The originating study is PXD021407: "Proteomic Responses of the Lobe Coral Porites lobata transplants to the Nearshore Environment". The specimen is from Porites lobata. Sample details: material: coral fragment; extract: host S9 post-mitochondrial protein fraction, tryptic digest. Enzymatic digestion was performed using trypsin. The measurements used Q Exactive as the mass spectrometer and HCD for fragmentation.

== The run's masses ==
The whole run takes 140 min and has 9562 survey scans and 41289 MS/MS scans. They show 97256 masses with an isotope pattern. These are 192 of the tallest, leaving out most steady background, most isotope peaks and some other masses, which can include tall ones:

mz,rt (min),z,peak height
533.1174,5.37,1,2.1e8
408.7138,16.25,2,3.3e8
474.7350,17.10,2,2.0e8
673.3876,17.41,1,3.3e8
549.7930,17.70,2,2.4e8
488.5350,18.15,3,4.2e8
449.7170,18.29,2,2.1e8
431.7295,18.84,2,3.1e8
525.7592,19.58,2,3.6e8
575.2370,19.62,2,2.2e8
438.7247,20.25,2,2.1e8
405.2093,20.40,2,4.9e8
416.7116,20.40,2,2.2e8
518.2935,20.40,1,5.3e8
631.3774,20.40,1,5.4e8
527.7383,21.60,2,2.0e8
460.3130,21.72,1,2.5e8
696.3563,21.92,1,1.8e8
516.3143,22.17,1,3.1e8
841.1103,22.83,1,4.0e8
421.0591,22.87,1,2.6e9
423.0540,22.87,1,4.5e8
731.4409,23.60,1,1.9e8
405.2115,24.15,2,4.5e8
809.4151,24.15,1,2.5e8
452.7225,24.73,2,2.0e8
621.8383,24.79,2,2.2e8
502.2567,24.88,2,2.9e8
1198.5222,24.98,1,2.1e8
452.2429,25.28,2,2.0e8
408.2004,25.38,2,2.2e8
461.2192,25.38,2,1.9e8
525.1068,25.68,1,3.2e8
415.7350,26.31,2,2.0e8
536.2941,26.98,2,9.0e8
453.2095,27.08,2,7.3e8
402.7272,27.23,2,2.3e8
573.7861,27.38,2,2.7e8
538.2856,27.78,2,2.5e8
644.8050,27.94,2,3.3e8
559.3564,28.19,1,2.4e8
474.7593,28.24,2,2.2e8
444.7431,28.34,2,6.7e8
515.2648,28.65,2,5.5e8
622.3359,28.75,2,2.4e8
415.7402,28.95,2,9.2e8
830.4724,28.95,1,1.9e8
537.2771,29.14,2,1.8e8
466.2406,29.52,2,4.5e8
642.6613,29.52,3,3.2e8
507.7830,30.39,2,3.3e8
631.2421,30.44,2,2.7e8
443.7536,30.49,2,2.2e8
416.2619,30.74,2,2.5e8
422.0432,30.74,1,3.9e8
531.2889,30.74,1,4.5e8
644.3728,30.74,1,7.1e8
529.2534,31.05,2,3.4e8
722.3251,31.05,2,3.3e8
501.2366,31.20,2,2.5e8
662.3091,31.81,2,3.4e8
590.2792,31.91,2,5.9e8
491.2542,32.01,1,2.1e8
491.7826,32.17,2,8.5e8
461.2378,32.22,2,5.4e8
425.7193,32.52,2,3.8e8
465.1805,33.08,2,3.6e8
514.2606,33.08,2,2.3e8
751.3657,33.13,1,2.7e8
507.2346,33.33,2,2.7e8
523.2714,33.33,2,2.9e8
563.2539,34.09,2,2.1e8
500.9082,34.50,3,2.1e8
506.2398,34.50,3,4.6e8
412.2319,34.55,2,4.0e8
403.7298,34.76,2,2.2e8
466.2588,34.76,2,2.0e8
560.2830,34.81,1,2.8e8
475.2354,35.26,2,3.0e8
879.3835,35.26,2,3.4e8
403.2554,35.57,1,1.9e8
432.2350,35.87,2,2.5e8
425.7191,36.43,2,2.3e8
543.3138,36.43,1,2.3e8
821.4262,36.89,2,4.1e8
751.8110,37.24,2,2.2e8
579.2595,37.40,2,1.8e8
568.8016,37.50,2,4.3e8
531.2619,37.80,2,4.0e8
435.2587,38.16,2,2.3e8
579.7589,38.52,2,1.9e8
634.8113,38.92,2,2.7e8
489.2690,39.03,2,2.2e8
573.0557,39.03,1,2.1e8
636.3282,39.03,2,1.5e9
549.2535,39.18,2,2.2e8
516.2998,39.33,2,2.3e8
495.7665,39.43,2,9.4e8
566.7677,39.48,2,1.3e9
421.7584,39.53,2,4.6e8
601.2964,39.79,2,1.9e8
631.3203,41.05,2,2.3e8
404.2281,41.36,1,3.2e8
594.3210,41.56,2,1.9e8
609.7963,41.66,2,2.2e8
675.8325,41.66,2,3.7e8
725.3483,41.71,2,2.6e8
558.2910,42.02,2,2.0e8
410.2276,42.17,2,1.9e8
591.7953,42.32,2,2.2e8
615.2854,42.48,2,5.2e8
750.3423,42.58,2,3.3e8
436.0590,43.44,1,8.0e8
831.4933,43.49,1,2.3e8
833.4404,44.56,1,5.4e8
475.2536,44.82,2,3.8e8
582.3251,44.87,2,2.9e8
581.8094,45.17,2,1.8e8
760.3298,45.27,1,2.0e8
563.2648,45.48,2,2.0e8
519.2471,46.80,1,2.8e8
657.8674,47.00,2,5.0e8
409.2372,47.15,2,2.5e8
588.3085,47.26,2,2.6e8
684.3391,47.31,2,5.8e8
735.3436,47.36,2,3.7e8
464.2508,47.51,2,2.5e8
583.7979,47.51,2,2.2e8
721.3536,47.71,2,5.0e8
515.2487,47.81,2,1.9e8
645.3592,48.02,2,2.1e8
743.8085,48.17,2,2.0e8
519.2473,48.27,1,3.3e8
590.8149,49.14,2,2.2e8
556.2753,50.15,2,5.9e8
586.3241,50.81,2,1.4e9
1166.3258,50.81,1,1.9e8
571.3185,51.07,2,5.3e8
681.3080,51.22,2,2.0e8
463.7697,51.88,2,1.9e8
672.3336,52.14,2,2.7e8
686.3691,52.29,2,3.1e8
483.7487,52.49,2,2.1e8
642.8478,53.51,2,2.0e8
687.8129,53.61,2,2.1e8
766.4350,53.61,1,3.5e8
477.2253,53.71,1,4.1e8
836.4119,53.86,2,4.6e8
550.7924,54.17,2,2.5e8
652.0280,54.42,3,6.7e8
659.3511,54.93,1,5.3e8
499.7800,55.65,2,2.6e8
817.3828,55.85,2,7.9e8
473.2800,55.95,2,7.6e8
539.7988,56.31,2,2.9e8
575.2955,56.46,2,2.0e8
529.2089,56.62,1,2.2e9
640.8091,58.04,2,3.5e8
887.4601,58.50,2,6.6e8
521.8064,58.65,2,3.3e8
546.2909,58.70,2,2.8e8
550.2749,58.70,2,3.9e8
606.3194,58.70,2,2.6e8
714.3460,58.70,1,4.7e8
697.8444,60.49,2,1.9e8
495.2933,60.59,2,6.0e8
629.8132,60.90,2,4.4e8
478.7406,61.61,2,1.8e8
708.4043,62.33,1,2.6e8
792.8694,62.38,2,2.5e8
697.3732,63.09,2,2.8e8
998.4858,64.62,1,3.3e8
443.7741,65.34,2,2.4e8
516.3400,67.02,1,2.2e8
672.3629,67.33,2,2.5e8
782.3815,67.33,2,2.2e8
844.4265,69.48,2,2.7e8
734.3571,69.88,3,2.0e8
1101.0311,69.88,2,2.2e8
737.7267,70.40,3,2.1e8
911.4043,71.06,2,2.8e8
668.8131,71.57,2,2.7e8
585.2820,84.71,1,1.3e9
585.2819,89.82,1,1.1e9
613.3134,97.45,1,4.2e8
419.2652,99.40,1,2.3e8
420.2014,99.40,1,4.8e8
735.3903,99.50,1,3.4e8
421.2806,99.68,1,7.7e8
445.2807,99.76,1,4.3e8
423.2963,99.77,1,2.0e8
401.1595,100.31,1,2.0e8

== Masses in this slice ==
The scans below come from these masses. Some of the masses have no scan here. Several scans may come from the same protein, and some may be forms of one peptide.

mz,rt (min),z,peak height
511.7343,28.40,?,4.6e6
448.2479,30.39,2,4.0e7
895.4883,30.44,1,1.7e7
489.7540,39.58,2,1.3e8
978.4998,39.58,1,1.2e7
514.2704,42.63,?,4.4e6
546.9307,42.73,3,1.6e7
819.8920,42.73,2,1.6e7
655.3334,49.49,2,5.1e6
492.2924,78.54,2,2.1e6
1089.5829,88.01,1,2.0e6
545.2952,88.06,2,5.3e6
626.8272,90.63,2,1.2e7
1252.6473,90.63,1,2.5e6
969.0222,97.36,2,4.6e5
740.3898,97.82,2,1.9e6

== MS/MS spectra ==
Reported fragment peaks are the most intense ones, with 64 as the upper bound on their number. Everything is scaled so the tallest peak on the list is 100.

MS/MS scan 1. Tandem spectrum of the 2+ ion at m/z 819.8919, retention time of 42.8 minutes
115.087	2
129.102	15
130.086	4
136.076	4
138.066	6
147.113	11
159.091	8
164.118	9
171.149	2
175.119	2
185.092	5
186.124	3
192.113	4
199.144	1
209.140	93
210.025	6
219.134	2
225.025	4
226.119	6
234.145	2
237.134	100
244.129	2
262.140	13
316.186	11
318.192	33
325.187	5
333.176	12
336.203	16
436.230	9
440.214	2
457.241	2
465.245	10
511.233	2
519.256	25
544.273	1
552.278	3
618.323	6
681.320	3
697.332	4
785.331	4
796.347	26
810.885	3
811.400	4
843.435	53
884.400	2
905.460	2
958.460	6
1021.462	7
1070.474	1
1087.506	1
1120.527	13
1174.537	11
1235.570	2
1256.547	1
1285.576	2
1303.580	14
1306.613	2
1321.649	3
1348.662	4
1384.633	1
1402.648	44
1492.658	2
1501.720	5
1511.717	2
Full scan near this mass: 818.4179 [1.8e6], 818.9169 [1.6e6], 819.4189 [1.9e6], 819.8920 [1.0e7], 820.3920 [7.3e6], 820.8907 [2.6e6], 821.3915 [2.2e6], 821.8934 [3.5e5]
Fragment assignments: 129.10 is y1-H2O; 130.09 is y1-NH3; 147.11 is y1; 159.09 is Imm-W; 171.15 is internal-VV-CO; 199.14 is internal-VV; 209.14 is a2; 226.12 is internal-PQ; 237.13 is b2; 244.13 is y2-H2O; 262.14 is y2; 318.19 is b3-H2O; 325.19 is internal-PQV; 333.18 is y3; 336.20 is b3; 440.21 is internal-DPQV; 465.25 is b4; 511.23 is b9^2; 519.26 is y4; 552.28 is b5; 618.32 is y5; 681.32 is b6; 697.33 is internal-PQVWAD; 796.35 is b7; 810.89 is p-H2O^2; 843.44 is y7; 958.46 is y8; 1021.46 is b9; 1070.47 is y9-NH3; 1087.51 is y9; 1120.53 is b10; 1174.54 is y10; 1285.58 is y11-H2O; 1303.58 is y11; 1306.61 is b11; 1384.63 is y12-H2O; 1402.65 is y12; 1492.66 is b13; 1501.72 is y13
Putative peptide: HVVESEDPQVWADK (99%)

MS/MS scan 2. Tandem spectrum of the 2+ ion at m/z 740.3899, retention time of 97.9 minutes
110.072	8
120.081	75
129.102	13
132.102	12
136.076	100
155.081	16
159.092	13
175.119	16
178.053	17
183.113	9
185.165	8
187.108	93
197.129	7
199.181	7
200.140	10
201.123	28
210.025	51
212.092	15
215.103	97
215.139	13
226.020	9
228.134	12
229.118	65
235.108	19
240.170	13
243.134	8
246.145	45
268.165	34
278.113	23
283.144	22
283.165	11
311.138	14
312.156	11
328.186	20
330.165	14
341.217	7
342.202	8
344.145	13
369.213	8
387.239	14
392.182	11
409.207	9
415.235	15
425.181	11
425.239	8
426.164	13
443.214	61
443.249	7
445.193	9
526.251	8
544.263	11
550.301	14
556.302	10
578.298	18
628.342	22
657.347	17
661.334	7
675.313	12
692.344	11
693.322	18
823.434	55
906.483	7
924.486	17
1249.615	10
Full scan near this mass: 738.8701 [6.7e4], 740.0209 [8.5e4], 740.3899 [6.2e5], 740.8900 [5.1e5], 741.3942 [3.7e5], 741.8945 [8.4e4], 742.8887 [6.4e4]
Fragment assignments: 120.08 is Imm-F; 132.10 is y1; 136.08 is Imm-Y; 155.08 is internal-PG; 187.11 is a2; 197.13 is internal-LT-H2O; 215.10 is b2; 215.14 is internal-LT; 228.13 is y2-H2O; 229.12 is y2-NH3; 246.15 is y2; 268.17 is internal-PGI; 278.11 is internal-YN; 283.14 is internal-FY-CO; 311.14 is internal-FY; 312.16 is internal-DLT-H2O; 328.19 is b3; 330.17 is internal-DLT; 342.20 is internal-IDL; 369.21 is internal-LTPG; 392.18 is y3-NH3; 409.21 is y3; 415.24 is internal-PGIF; 425.18 is internal-FYN; 443.21 is b4; 443.25 is internal-IDLT; 556.30 is b5; 578.30 is internal-PGIFY; 657.35 is b6; 692.34 is internal-PGIFYN; 823.43 is y7
Putative peptide: DVIDLTPGIFYNL (99%)

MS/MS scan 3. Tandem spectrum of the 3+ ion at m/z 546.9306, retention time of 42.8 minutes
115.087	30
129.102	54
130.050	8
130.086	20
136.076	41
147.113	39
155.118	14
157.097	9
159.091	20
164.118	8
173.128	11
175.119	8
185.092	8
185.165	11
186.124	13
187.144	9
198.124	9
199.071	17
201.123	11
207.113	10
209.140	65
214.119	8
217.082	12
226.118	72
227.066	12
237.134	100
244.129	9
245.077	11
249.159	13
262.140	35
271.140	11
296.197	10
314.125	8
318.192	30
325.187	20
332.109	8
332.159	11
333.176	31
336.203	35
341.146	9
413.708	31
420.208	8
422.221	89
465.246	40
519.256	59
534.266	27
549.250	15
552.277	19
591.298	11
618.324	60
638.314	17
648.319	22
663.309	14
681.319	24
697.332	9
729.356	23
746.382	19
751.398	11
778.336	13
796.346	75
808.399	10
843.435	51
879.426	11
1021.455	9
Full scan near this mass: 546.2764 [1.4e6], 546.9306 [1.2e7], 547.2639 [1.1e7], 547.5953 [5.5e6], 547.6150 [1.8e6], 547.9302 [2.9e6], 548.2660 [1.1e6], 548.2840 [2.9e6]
The same neutral mass as scan 1, at another charge and at about the same time. The peaks in common include that scan's b7, b9, y1, y2, y3, y4, y5 and y7.
Fragment assignments: 129.10 is y1-H2O; 130.09 is y1-NH3; 147.11 is y1; 159.09 is Imm-W; 198.12 is internal-PQ-CO; 199.07 is internal-ES-H2O; 209.14 is a2; 217.08 is internal-ES; 226.12 is internal-PQ; 227.07 is internal-ED-H2O; 237.13 is b2; 244.13 is y2-H2O; 245.08 is internal-ED; 262.14 is y2; 318.19 is b3-H2O; 325.19 is internal-PQV; 332.11 is internal-SED; 332.16 is b6-H2O^2; 333.18 is y3; 336.20 is b3; 341.15 is internal-DPQ; 413.71 is y7-NH3^2; 422.22 is y7^2; 465.25 is b4; 519.26 is y4; 534.27 is b5-H2O; 552.28 is b5; 618.32 is y5; 663.31 is b6-H2O; 681.32 is b6; 697.33 is internal-PQVWAD; 729.36 is y6-NH3; 746.38 is y6; 778.34 is b7-H2O; 796.35 is b7; 843.44 is y7; 1021.46 is b9
Putative peptide: HVVESEDPQVWADK (99%)

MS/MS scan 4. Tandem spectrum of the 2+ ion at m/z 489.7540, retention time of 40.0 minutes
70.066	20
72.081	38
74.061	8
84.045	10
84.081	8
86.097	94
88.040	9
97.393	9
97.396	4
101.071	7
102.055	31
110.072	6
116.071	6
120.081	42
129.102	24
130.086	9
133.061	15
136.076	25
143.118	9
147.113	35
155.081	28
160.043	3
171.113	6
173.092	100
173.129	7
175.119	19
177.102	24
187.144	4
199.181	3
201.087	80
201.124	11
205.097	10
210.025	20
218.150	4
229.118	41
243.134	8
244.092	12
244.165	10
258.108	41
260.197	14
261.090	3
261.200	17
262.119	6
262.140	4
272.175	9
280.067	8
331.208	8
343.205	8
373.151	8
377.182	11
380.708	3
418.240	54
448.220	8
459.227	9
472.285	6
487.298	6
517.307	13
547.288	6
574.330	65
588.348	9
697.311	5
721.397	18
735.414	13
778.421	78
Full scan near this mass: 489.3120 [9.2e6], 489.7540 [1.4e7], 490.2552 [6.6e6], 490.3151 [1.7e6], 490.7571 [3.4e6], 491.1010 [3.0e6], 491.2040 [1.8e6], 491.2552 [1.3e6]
Fragment assignments: 72.08 is Imm-V; 84.05 is Imm-E-H2O; 102.06 is Imm-E; 120.08 is Imm-F; 173.09 is a2; 175.12 is y1; 177.10 is internal-GF-CO; 201.09 is b2; 205.10 is internal-GF; 258.11 is b3; 262.12 is internal-GFG; 331.21 is y3; 380.71 is y8-H2O^2; 418.24 is y4; 517.31 is y5; 574.33 is y6; 721.40 is y7; 778.42 is y8
Putative peptide: AEGFGVSGVR (99%)

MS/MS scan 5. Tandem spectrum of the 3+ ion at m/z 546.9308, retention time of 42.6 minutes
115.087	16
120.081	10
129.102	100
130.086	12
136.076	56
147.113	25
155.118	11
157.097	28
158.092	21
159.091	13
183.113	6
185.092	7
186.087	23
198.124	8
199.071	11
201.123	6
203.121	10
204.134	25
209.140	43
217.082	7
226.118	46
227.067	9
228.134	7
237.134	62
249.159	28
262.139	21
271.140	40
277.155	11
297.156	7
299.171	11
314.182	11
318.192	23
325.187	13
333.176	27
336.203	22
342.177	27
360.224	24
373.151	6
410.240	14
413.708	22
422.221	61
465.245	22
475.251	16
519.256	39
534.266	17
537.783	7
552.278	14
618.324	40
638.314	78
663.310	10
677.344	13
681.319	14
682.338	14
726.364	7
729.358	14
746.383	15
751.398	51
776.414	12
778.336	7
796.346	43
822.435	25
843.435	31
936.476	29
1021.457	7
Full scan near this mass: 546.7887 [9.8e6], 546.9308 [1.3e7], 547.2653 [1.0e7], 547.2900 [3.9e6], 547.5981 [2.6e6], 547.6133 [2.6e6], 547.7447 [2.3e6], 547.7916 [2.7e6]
The same precursor as scan 3 and at about the same time. Shared peaks include scan 3's y1, y2, y3, y4, y5, y6, y7 and y7^2.
Fragment assignments: 129.10 is y1-H2O; 130.09 is y1-NH3; 147.11 is y1; 159.09 is Imm-W; 198.12 is internal-PQ-CO; 199.07 is internal-ES-H2O; 209.14 is a2; 217.08 is internal-ES; 226.12 is internal-PQ; 228.13 is internal-QV; 237.13 is b2; 262.14 is y2; 318.19 is b3-H2O; 325.19 is internal-PQV; 333.18 is y3; 336.20 is b3; 373.15 is internal-WAD; 413.71 is y7-NH3^2; 422.22 is y7^2; 465.25 is b4; 519.26 is y4; 534.27 is b5-H2O; 552.28 is b5; 618.32 is y5; 663.31 is b6-H2O; 681.32 is b6; 729.36 is y6-NH3; 746.38 is y6; 778.34 is b7-H2O; 796.35 is b7; 843.44 is y7; 1021.46 is b9
Putative peptide: HVVESEDPQVWADK (99%)

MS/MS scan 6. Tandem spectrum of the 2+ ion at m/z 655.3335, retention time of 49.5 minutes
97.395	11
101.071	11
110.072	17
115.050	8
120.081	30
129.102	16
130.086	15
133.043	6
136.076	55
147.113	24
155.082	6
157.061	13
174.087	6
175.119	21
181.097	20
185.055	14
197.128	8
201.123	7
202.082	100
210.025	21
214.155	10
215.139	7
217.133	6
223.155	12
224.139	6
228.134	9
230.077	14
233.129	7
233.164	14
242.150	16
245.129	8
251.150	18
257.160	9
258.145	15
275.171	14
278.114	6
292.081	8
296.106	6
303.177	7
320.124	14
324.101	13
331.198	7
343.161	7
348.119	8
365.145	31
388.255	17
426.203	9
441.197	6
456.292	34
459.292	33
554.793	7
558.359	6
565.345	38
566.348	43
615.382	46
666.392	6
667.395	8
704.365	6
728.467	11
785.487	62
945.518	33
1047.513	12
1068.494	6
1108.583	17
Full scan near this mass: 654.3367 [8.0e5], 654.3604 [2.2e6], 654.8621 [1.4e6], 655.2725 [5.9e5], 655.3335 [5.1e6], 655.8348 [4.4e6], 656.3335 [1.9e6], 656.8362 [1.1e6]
Fragment assignments: 101.07 is Imm-Q; 129.10 is y1-H2O; 130.09 is y1-NH3; 133.04 is Imm-C(cam); 136.08 is Imm-Y; 147.11 is y1; 174.09 is a2; 185.06 is b2-NH3; 202.08 is b2; 214.16 is internal-LQ-CO; 228.13 is internal-GLG; 242.15 is internal-LQ; 257.16 is y2-H2O; 258.15 is y2-NH3; 275.17 is y2; 278.11 is internal-NY; 296.11 is internal-YC[Carbamidomethyl]-CO; 324.10 is internal-YC[Carbamidomethyl]; 348.12 is b3-NH3; 365.15 is b3; 388.26 is y3; 459.29 is y4; 554.79 is y10^2; 558.36 is y5; 615.38 is y6; 728.47 is y7; 785.49 is y8; 945.52 is y9; 1108.58 is y10
Putative peptide: SNYC[Carbamidomethyl]GLGVALQK (99%)

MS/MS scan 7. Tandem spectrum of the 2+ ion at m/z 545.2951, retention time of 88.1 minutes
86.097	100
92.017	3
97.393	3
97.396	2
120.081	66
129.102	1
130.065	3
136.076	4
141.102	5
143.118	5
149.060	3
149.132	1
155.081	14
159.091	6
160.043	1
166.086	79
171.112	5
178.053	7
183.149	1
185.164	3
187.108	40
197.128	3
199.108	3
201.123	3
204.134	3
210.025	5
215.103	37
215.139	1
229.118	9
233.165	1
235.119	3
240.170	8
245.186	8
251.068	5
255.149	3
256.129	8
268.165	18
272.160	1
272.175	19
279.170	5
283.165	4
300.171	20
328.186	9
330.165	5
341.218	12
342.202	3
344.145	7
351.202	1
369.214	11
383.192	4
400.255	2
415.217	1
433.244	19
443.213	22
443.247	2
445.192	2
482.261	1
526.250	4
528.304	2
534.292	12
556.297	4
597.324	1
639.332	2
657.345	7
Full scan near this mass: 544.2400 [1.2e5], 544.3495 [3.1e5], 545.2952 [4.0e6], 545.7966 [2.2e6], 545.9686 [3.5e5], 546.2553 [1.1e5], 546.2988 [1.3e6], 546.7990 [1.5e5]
Compared with scan 2, this peptide measures about 390.19 Da lighter. The peaks in common include that scan's b2, b3, b4, b5 and b6. Moved by the same mass: scan 2's y7 to 433.24 (y4 here).
Fragment assignments: 86.10 is Imm-L/I; 120.08 is Imm-F; 143.12 is internal-GI-CO; 155.08 is internal-PG; 166.09 is y1; 171.11 is internal-GI; 187.11 is a2; 197.13 is internal-LT-H2O; 199.11 is internal-TP; 201.12 is internal-ID-CO; 215.10 is b2; 215.14 is internal-LT; 229.12 is internal-ID; 256.13 is internal-TPG; 268.17 is internal-PGI; 279.17 is y2; 328.19 is b3; 330.17 is internal-DLT; 342.20 is internal-IDL; 369.21 is internal-LTPG; 415.22 is a4; 433.24 is y4; 443.21 is b4; 443.25 is internal-IDLT; 528.30 is a5; 534.29 is y5; 556.30 is b5; 639.33 is b6-H2O; 657.35 is b6
Putative peptide: DVIDLTPGIF (99%)

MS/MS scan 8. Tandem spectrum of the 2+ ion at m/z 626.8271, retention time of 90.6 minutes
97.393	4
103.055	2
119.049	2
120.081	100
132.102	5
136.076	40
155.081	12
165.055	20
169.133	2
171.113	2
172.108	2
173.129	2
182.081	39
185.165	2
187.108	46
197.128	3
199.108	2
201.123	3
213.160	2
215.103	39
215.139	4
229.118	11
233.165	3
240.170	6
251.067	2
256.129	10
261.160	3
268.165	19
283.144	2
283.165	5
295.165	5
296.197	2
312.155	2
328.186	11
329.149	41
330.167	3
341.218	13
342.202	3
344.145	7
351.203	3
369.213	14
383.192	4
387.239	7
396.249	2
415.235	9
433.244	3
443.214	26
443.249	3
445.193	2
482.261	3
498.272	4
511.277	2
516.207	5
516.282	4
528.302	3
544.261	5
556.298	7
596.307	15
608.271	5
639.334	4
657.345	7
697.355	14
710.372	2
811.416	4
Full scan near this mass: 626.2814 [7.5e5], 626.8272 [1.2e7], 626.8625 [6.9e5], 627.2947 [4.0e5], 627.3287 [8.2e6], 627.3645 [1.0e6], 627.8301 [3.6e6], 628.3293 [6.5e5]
Against scan 7, this peptide measures about 163.06 Da heavier. Recurring here: scan 7's b2, b3, b4, b5 and b6. Moved by the same mass: scan 7's y1 to 329.15 (y2 here), y4 to 596.31 (y5 here), y5 to 697.36 (y6 here).
Fragment assignments: 120.08 is Imm-F; 136.08 is Imm-Y; 155.08 is internal-PG; 171.11 is internal-GI; 182.08 is y1; 185.17 is internal-VI-CO; 187.11 is a2; 197.13 is internal-LT-H2O; 199.11 is internal-TP; 201.12 is internal-ID-CO; 213.16 is internal-VI; 215.10 is b2; 215.14 is internal-LT; 229.12 is internal-ID; 233.17 is internal-IF-CO; 256.13 is internal-TPG; 261.16 is internal-IF; 268.17 is internal-PGI; 312.16 is internal-DLT-H2O; 328.19 is b3; 329.15 is y2; 330.17 is internal-DLT; 342.20 is internal-IDL; 369.21 is internal-LTPG; 415.24 is internal-PGIF; 443.21 is b4; 443.25 is internal-IDLT; 528.30 is a5; 556.30 is b5; 596.31 is y5; 639.33 is b6-H2O; 657.35 is b6; 697.36 is y6; 811.42 is b8
Putative peptide: DVIDLTPGIFY (99%)

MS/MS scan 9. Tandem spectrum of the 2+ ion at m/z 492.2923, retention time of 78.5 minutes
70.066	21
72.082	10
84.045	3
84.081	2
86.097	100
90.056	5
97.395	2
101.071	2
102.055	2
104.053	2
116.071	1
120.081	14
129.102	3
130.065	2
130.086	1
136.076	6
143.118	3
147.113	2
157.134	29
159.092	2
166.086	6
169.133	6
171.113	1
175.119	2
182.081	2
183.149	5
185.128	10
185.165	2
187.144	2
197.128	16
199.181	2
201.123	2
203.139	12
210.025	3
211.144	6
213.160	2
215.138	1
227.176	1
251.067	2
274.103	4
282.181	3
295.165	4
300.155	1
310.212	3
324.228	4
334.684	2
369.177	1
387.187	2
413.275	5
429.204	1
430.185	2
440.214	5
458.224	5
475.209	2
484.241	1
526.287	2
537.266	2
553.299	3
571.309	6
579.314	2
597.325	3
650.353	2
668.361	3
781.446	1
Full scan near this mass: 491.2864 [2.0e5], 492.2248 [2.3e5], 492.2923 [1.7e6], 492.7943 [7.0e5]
Fragment assignments: 70.07 is Imm-P; 86.10 is Imm-L/I; 90.06 is y1; 157.13 is a2; 183.15 is internal-LP-CO; 185.13 is b2; 199.18 is internal-LL-CO; 201.12 is internal-IS; 203.14 is y2; 211.14 is internal-LP; 227.18 is internal-LL; 274.10 is internal-SAD; 300.16 is internal-ADL; 324.23 is internal-LPL; 387.19 is internal-ISAD; 413.28 is y4; 440.21 is b5-H2O; 458.22 is b5; 553.30 is b6-H2O; 571.31 is b6; 650.35 is b7-H2O; 668.36 is b7; 781.45 is b8
Putative peptide: AISADLPLLA (95%)

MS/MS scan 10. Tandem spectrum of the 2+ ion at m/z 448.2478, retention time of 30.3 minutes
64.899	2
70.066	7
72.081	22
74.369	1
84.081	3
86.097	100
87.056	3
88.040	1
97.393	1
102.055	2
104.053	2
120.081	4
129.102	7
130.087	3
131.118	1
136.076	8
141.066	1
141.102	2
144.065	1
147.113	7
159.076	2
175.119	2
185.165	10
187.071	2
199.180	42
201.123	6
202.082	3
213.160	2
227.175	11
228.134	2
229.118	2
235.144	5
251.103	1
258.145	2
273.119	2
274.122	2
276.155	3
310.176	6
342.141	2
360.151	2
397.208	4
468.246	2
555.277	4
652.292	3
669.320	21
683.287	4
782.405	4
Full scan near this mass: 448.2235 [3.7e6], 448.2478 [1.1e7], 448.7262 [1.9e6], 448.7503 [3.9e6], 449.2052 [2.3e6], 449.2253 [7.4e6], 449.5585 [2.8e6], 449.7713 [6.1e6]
Fragment assignments: 84.08 is Imm-K-NH3; 86.10 is Imm-L/I; 87.06 is Imm-N; 129.10 is y1-H2O; 130.09 is y1-NH3; 136.08 is Imm-Y; 141.07 is internal-SA-H2O; 147.11 is y1; 159.08 is internal-SA; 199.18 is a2; 202.08 is internal-NS; 227.18 is b2; 228.13 is internal-LN; 251.10 is internal-SY; 273.12 is internal-NSA; 310.18 is y2; 360.15 is internal-NSAS; 397.21 is y3; 468.25 is y4; 555.28 is y5; 652.29 is y6-NH3; 669.32 is y6; 782.41 is y7
Putative peptide: LLNSASYK (99%)

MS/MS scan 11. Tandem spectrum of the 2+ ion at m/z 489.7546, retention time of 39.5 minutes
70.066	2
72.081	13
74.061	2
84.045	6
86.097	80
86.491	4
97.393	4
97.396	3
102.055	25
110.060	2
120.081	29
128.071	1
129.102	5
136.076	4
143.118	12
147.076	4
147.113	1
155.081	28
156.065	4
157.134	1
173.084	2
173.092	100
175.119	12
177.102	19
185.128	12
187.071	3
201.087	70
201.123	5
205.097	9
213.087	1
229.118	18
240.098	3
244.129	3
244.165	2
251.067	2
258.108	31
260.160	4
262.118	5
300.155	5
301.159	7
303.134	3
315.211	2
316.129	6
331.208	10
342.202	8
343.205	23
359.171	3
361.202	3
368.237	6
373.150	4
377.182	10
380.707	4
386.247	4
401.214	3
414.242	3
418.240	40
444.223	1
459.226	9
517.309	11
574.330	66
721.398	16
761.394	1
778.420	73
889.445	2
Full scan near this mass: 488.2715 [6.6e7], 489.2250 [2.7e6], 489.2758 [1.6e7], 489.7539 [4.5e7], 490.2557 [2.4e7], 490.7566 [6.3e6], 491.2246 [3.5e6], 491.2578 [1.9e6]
Same precursor as scan 4 and at about the same time. Shared peaks include scan 4's b3, y1, y3, y4, y5, y6, y7 and y8.
Fragment assignments: 72.08 is Imm-V; 84.05 is Imm-E-H2O; 102.06 is Imm-E; 120.08 is Imm-F; 173.09 is a2; 175.12 is y1; 177.10 is internal-GF-CO; 187.07 is internal-EG; 201.09 is b2; 205.10 is internal-GF; 240.10 is b3-H2O; 244.13 is internal-GVS; 258.11 is b3; 262.12 is internal-GFG; 331.21 is y3; 361.20 is y7^2; 380.71 is y8-H2O^2; 401.21 is y4-NH3; 418.24 is y4; 517.31 is y5; 574.33 is y6; 721.40 is y7; 761.39 is y8-NH3; 778.42 is y8; 889.45 is y9-H2O
Putative peptide: AEGFGVSGVR (99%)

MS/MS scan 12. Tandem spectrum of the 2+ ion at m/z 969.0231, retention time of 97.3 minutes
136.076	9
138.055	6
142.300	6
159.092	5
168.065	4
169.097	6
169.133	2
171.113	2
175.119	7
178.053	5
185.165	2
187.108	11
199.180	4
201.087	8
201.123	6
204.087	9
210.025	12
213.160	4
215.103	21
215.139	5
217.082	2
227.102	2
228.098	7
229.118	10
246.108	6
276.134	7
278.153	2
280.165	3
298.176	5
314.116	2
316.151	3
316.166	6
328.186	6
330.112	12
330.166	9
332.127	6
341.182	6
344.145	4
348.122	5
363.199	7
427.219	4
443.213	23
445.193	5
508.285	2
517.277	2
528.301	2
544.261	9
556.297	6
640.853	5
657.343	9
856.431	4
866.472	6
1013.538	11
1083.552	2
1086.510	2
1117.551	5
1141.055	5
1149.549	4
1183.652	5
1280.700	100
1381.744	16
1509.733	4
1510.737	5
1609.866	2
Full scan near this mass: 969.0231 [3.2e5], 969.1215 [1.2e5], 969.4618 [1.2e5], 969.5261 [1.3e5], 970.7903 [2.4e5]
Against scan 2, this peptide measures about 457.27 Da heavier. Recurring here: that scan's b2, b3, b4, b5 and b6. Shifted by that mass: that scan's y3 to 866.47 (y7 here), y7 to 1280.70 (y11 here).
Fragment assignments: 136.08 is Imm-Y; 171.11 is internal-GI; 175.12 is y1; 185.17 is internal-VI-CO; 187.11 is a2; 201.12 is internal-IS; 213.16 is internal-VI; 215.10 is b2; 215.14 is internal-LT; 229.12 is internal-ID; 328.19 is b3; 330.17 is internal-DLT; 363.20 is y3; 427.22 is internal-DLTP; 443.21 is b4; 528.30 is a5; 556.30 is b5; 640.85 is y11^2; 657.34 is b6; 866.47 is y7; 1013.54 is y8; 1183.65 is y10; 1280.70 is y11; 1381.74 is y12; 1609.87 is y14
Putative peptide: DVIDLTPGIFYNLISTR (99%)

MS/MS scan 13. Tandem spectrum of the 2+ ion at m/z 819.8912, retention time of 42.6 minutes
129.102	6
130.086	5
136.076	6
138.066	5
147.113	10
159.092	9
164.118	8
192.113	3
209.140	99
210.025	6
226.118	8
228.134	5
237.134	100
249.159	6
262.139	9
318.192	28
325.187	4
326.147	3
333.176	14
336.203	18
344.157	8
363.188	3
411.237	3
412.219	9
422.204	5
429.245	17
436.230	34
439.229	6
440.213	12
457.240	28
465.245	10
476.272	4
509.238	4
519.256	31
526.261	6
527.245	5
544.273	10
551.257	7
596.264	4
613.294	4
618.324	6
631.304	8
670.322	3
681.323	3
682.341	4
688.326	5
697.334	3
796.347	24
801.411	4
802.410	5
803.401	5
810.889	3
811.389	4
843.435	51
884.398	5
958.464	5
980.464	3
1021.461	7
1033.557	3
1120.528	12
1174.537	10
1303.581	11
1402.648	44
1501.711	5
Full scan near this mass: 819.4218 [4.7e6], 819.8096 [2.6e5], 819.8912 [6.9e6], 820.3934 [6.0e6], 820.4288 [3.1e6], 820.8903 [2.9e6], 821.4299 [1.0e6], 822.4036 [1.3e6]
The same precursor as scan 1 and at about the same time. The peaks in common include scan 1's y4, y5, y7, y8, y10, y11, y12 and y13.
Fragment assignments: 129.10 is y1-H2O; 130.09 is y1-NH3; 147.11 is y1; 159.09 is Imm-W; 209.14 is a2; 226.12 is internal-PQ; 228.13 is internal-QV; 237.13 is b2; 262.14 is y2; 318.19 is b3-H2O; 325.19 is internal-PQV; 333.18 is y3; 336.20 is b3; 440.21 is internal-DPQV; 465.25 is b4; 519.26 is y4; 618.32 is y5; 681.32 is b6; 697.33 is internal-PQVWAD; 796.35 is b7; 810.89 is p-H2O^2; 811.39 is p-H2O^2+i; 843.44 is y7; 958.46 is y8; 1021.46 is b9; 1120.53 is b10; 1174.54 is y10; 1303.58 is y11; 1402.65 is y12; 1501.71 is y13
Putative peptide: HVVESEDPQVWADK (99%)

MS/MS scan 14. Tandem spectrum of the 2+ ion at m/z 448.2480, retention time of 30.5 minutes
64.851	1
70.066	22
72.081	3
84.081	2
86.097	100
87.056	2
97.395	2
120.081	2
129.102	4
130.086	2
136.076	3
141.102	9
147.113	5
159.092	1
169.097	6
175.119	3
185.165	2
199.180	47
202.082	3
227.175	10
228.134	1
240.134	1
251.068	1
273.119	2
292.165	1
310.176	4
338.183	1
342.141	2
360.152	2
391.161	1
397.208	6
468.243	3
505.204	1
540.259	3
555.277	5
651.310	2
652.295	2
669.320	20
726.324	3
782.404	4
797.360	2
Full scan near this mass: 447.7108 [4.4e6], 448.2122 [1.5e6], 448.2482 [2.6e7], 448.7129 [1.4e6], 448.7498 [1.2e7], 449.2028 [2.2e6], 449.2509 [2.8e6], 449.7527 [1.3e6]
Same precursor as scan 10 and at about the same time. Recurring here: that scan's b2, y1, y2, y3, y4, y5, y6 and y7.
Fragment assignments: 84.08 is Imm-K-NH3; 86.10 is Imm-L/I; 87.06 is Imm-N; 129.10 is y1-H2O; 130.09 is y1-NH3; 136.08 is Imm-Y; 147.11 is y1; 199.18 is a2; 202.08 is internal-NS; 227.18 is b2; 228.13 is internal-LN; 273.12 is internal-NSA; 292.17 is y2-H2O; 310.18 is y2; 360.15 is internal-NSAS; 397.21 is y3; 468.24 is y4; 555.28 is y5; 651.31 is y6-H2O; 652.30 is y6-NH3; 669.32 is y6; 782.40 is y7
Putative peptide: LLNSASYK (99%)

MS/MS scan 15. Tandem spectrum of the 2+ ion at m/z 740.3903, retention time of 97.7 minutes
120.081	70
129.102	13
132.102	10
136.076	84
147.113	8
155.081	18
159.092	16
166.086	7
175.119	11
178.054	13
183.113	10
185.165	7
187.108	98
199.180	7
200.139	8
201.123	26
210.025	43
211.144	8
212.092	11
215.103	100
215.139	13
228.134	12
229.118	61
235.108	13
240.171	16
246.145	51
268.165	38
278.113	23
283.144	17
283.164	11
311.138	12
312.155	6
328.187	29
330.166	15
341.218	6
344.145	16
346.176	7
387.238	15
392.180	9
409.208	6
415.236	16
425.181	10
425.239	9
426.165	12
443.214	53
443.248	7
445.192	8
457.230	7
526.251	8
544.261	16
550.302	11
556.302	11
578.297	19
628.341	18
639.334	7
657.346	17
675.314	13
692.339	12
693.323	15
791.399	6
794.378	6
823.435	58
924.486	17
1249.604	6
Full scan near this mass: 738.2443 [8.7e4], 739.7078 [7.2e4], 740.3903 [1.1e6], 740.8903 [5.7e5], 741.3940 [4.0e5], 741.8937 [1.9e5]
The same precursor as scan 2 and at about the same time. Shared peaks include that scan's b3, b4, b5, b6, y1, y2, y3 and y7.
Fragment assignments: 120.08 is Imm-F; 132.10 is y1; 136.08 is Imm-Y; 155.08 is internal-PG; 187.11 is a2; 215.10 is b2; 215.14 is internal-LT; 228.13 is y2-H2O; 229.12 is y2-NH3; 246.15 is y2; 268.17 is internal-PGI; 278.11 is internal-YN; 283.14 is internal-FY-CO; 311.14 is internal-FY; 312.16 is internal-DLT-H2O; 328.19 is b3; 330.17 is internal-DLT; 392.18 is y3-NH3; 409.21 is y3; 415.24 is internal-PGIF; 425.18 is internal-FYN; 443.21 is b4; 443.25 is internal-IDLT; 556.30 is b5; 578.30 is internal-PGIFY; 639.33 is b6-H2O; 657.35 is b6; 692.34 is internal-PGIFYN; 823.44 is y7
Putative peptide: DVIDLTPGIFYNL (99%)

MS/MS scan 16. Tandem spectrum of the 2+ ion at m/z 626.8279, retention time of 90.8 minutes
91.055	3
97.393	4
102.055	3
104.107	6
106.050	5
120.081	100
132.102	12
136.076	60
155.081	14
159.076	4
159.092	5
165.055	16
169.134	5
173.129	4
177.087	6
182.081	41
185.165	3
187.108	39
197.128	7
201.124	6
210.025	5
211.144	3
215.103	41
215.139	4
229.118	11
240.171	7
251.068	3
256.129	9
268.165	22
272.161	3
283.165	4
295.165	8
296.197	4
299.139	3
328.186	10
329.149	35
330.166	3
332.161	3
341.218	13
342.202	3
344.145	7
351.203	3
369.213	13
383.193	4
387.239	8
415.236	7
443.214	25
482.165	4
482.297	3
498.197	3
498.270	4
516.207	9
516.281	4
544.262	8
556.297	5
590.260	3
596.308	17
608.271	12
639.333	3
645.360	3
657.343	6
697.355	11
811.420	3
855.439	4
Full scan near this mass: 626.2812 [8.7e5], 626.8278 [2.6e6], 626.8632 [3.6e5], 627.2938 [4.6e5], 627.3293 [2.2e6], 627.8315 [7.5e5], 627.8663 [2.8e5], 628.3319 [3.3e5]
Same precursor as scan 8 and at about the same time. The peaks in common include scan 8's b4, b5, b6, b8, y1, y2, y5 and y6.
Fragment assignments: 120.08 is Imm-F; 136.08 is Imm-Y; 155.08 is internal-PG; 182.08 is y1; 187.11 is a2; 197.13 is internal-LT-H2O; 201.12 is internal-ID-CO; 215.10 is b2; 215.14 is internal-LT; 229.12 is internal-ID; 256.13 is internal-TPG; 268.17 is internal-PGI; 328.19 is b3; 329.15 is y2; 330.17 is internal-DLT; 342.20 is internal-IDL; 369.21 is internal-LTPG; 415.24 is internal-PGIF; 443.21 is b4; 556.30 is b5; 596.31 is y5; 639.33 is b6-H2O; 657.34 is b6; 697.36 is y6; 811.42 is b8
Putative peptide: DVIDLTPGIFY (99%)

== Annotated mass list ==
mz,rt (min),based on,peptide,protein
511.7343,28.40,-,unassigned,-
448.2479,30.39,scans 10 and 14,LLNSASYK,Glycosyltransferase (A0ABN8QT91)
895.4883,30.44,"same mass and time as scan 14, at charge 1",LLNSASYK,Glycosyltransferase (A0ABN8QT91)
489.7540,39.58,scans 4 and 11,AEGFGVSGVR,Glycosyltransferase (A0ABN8QT91)
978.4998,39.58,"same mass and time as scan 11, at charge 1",AEGFGVSGVR,Glycosyltransferase (A0ABN8QT91)
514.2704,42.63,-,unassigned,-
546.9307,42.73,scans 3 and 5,HVVESEDPQVWADK,Glycosyltransferase (A0ABN8QT91)
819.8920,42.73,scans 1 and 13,HVVESEDPQVWADK,Glycosyltransferase (A0ABN8QT91)
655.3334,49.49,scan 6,SNYC[Carbamidomethyl]GLGVALQK,Glycosyltransferase (A0ABN8QT91)
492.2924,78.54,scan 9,AISADLPLLA,Glycosyltransferase (A0ABN8QT91)
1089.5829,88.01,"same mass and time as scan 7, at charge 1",DVIDLTPGIF,Glycosyltransferase (A0ABN8QT91)
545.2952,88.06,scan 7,DVIDLTPGIF,Glycosyltransferase (A0ABN8QT91)
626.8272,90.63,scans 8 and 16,DVIDLTPGIFY,Glycosyltransferase (A0ABN8QT91)
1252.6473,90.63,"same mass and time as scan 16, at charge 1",DVIDLTPGIFY,Glycosyltransferase (A0ABN8QT91)
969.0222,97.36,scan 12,DVIDLTPGIFYNLISTR,Glycosyltransferase (A0ABN8QT91)
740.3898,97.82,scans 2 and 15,DVIDLTPGIFYNL,Glycosyltransferase (A0ABN8QT91)

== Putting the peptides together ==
- Scans 1, 2, 3, 4, 5, 6, 7, 8, 9, 10, 11, 12, 13, 14, 15 and 16: 9 peptides of Glycosyltransferase (PLOB_00009608, A0ABN8QT91). These scans cover residues 181-197, 231-238, 295-326 and 333-346 of its 393 residues.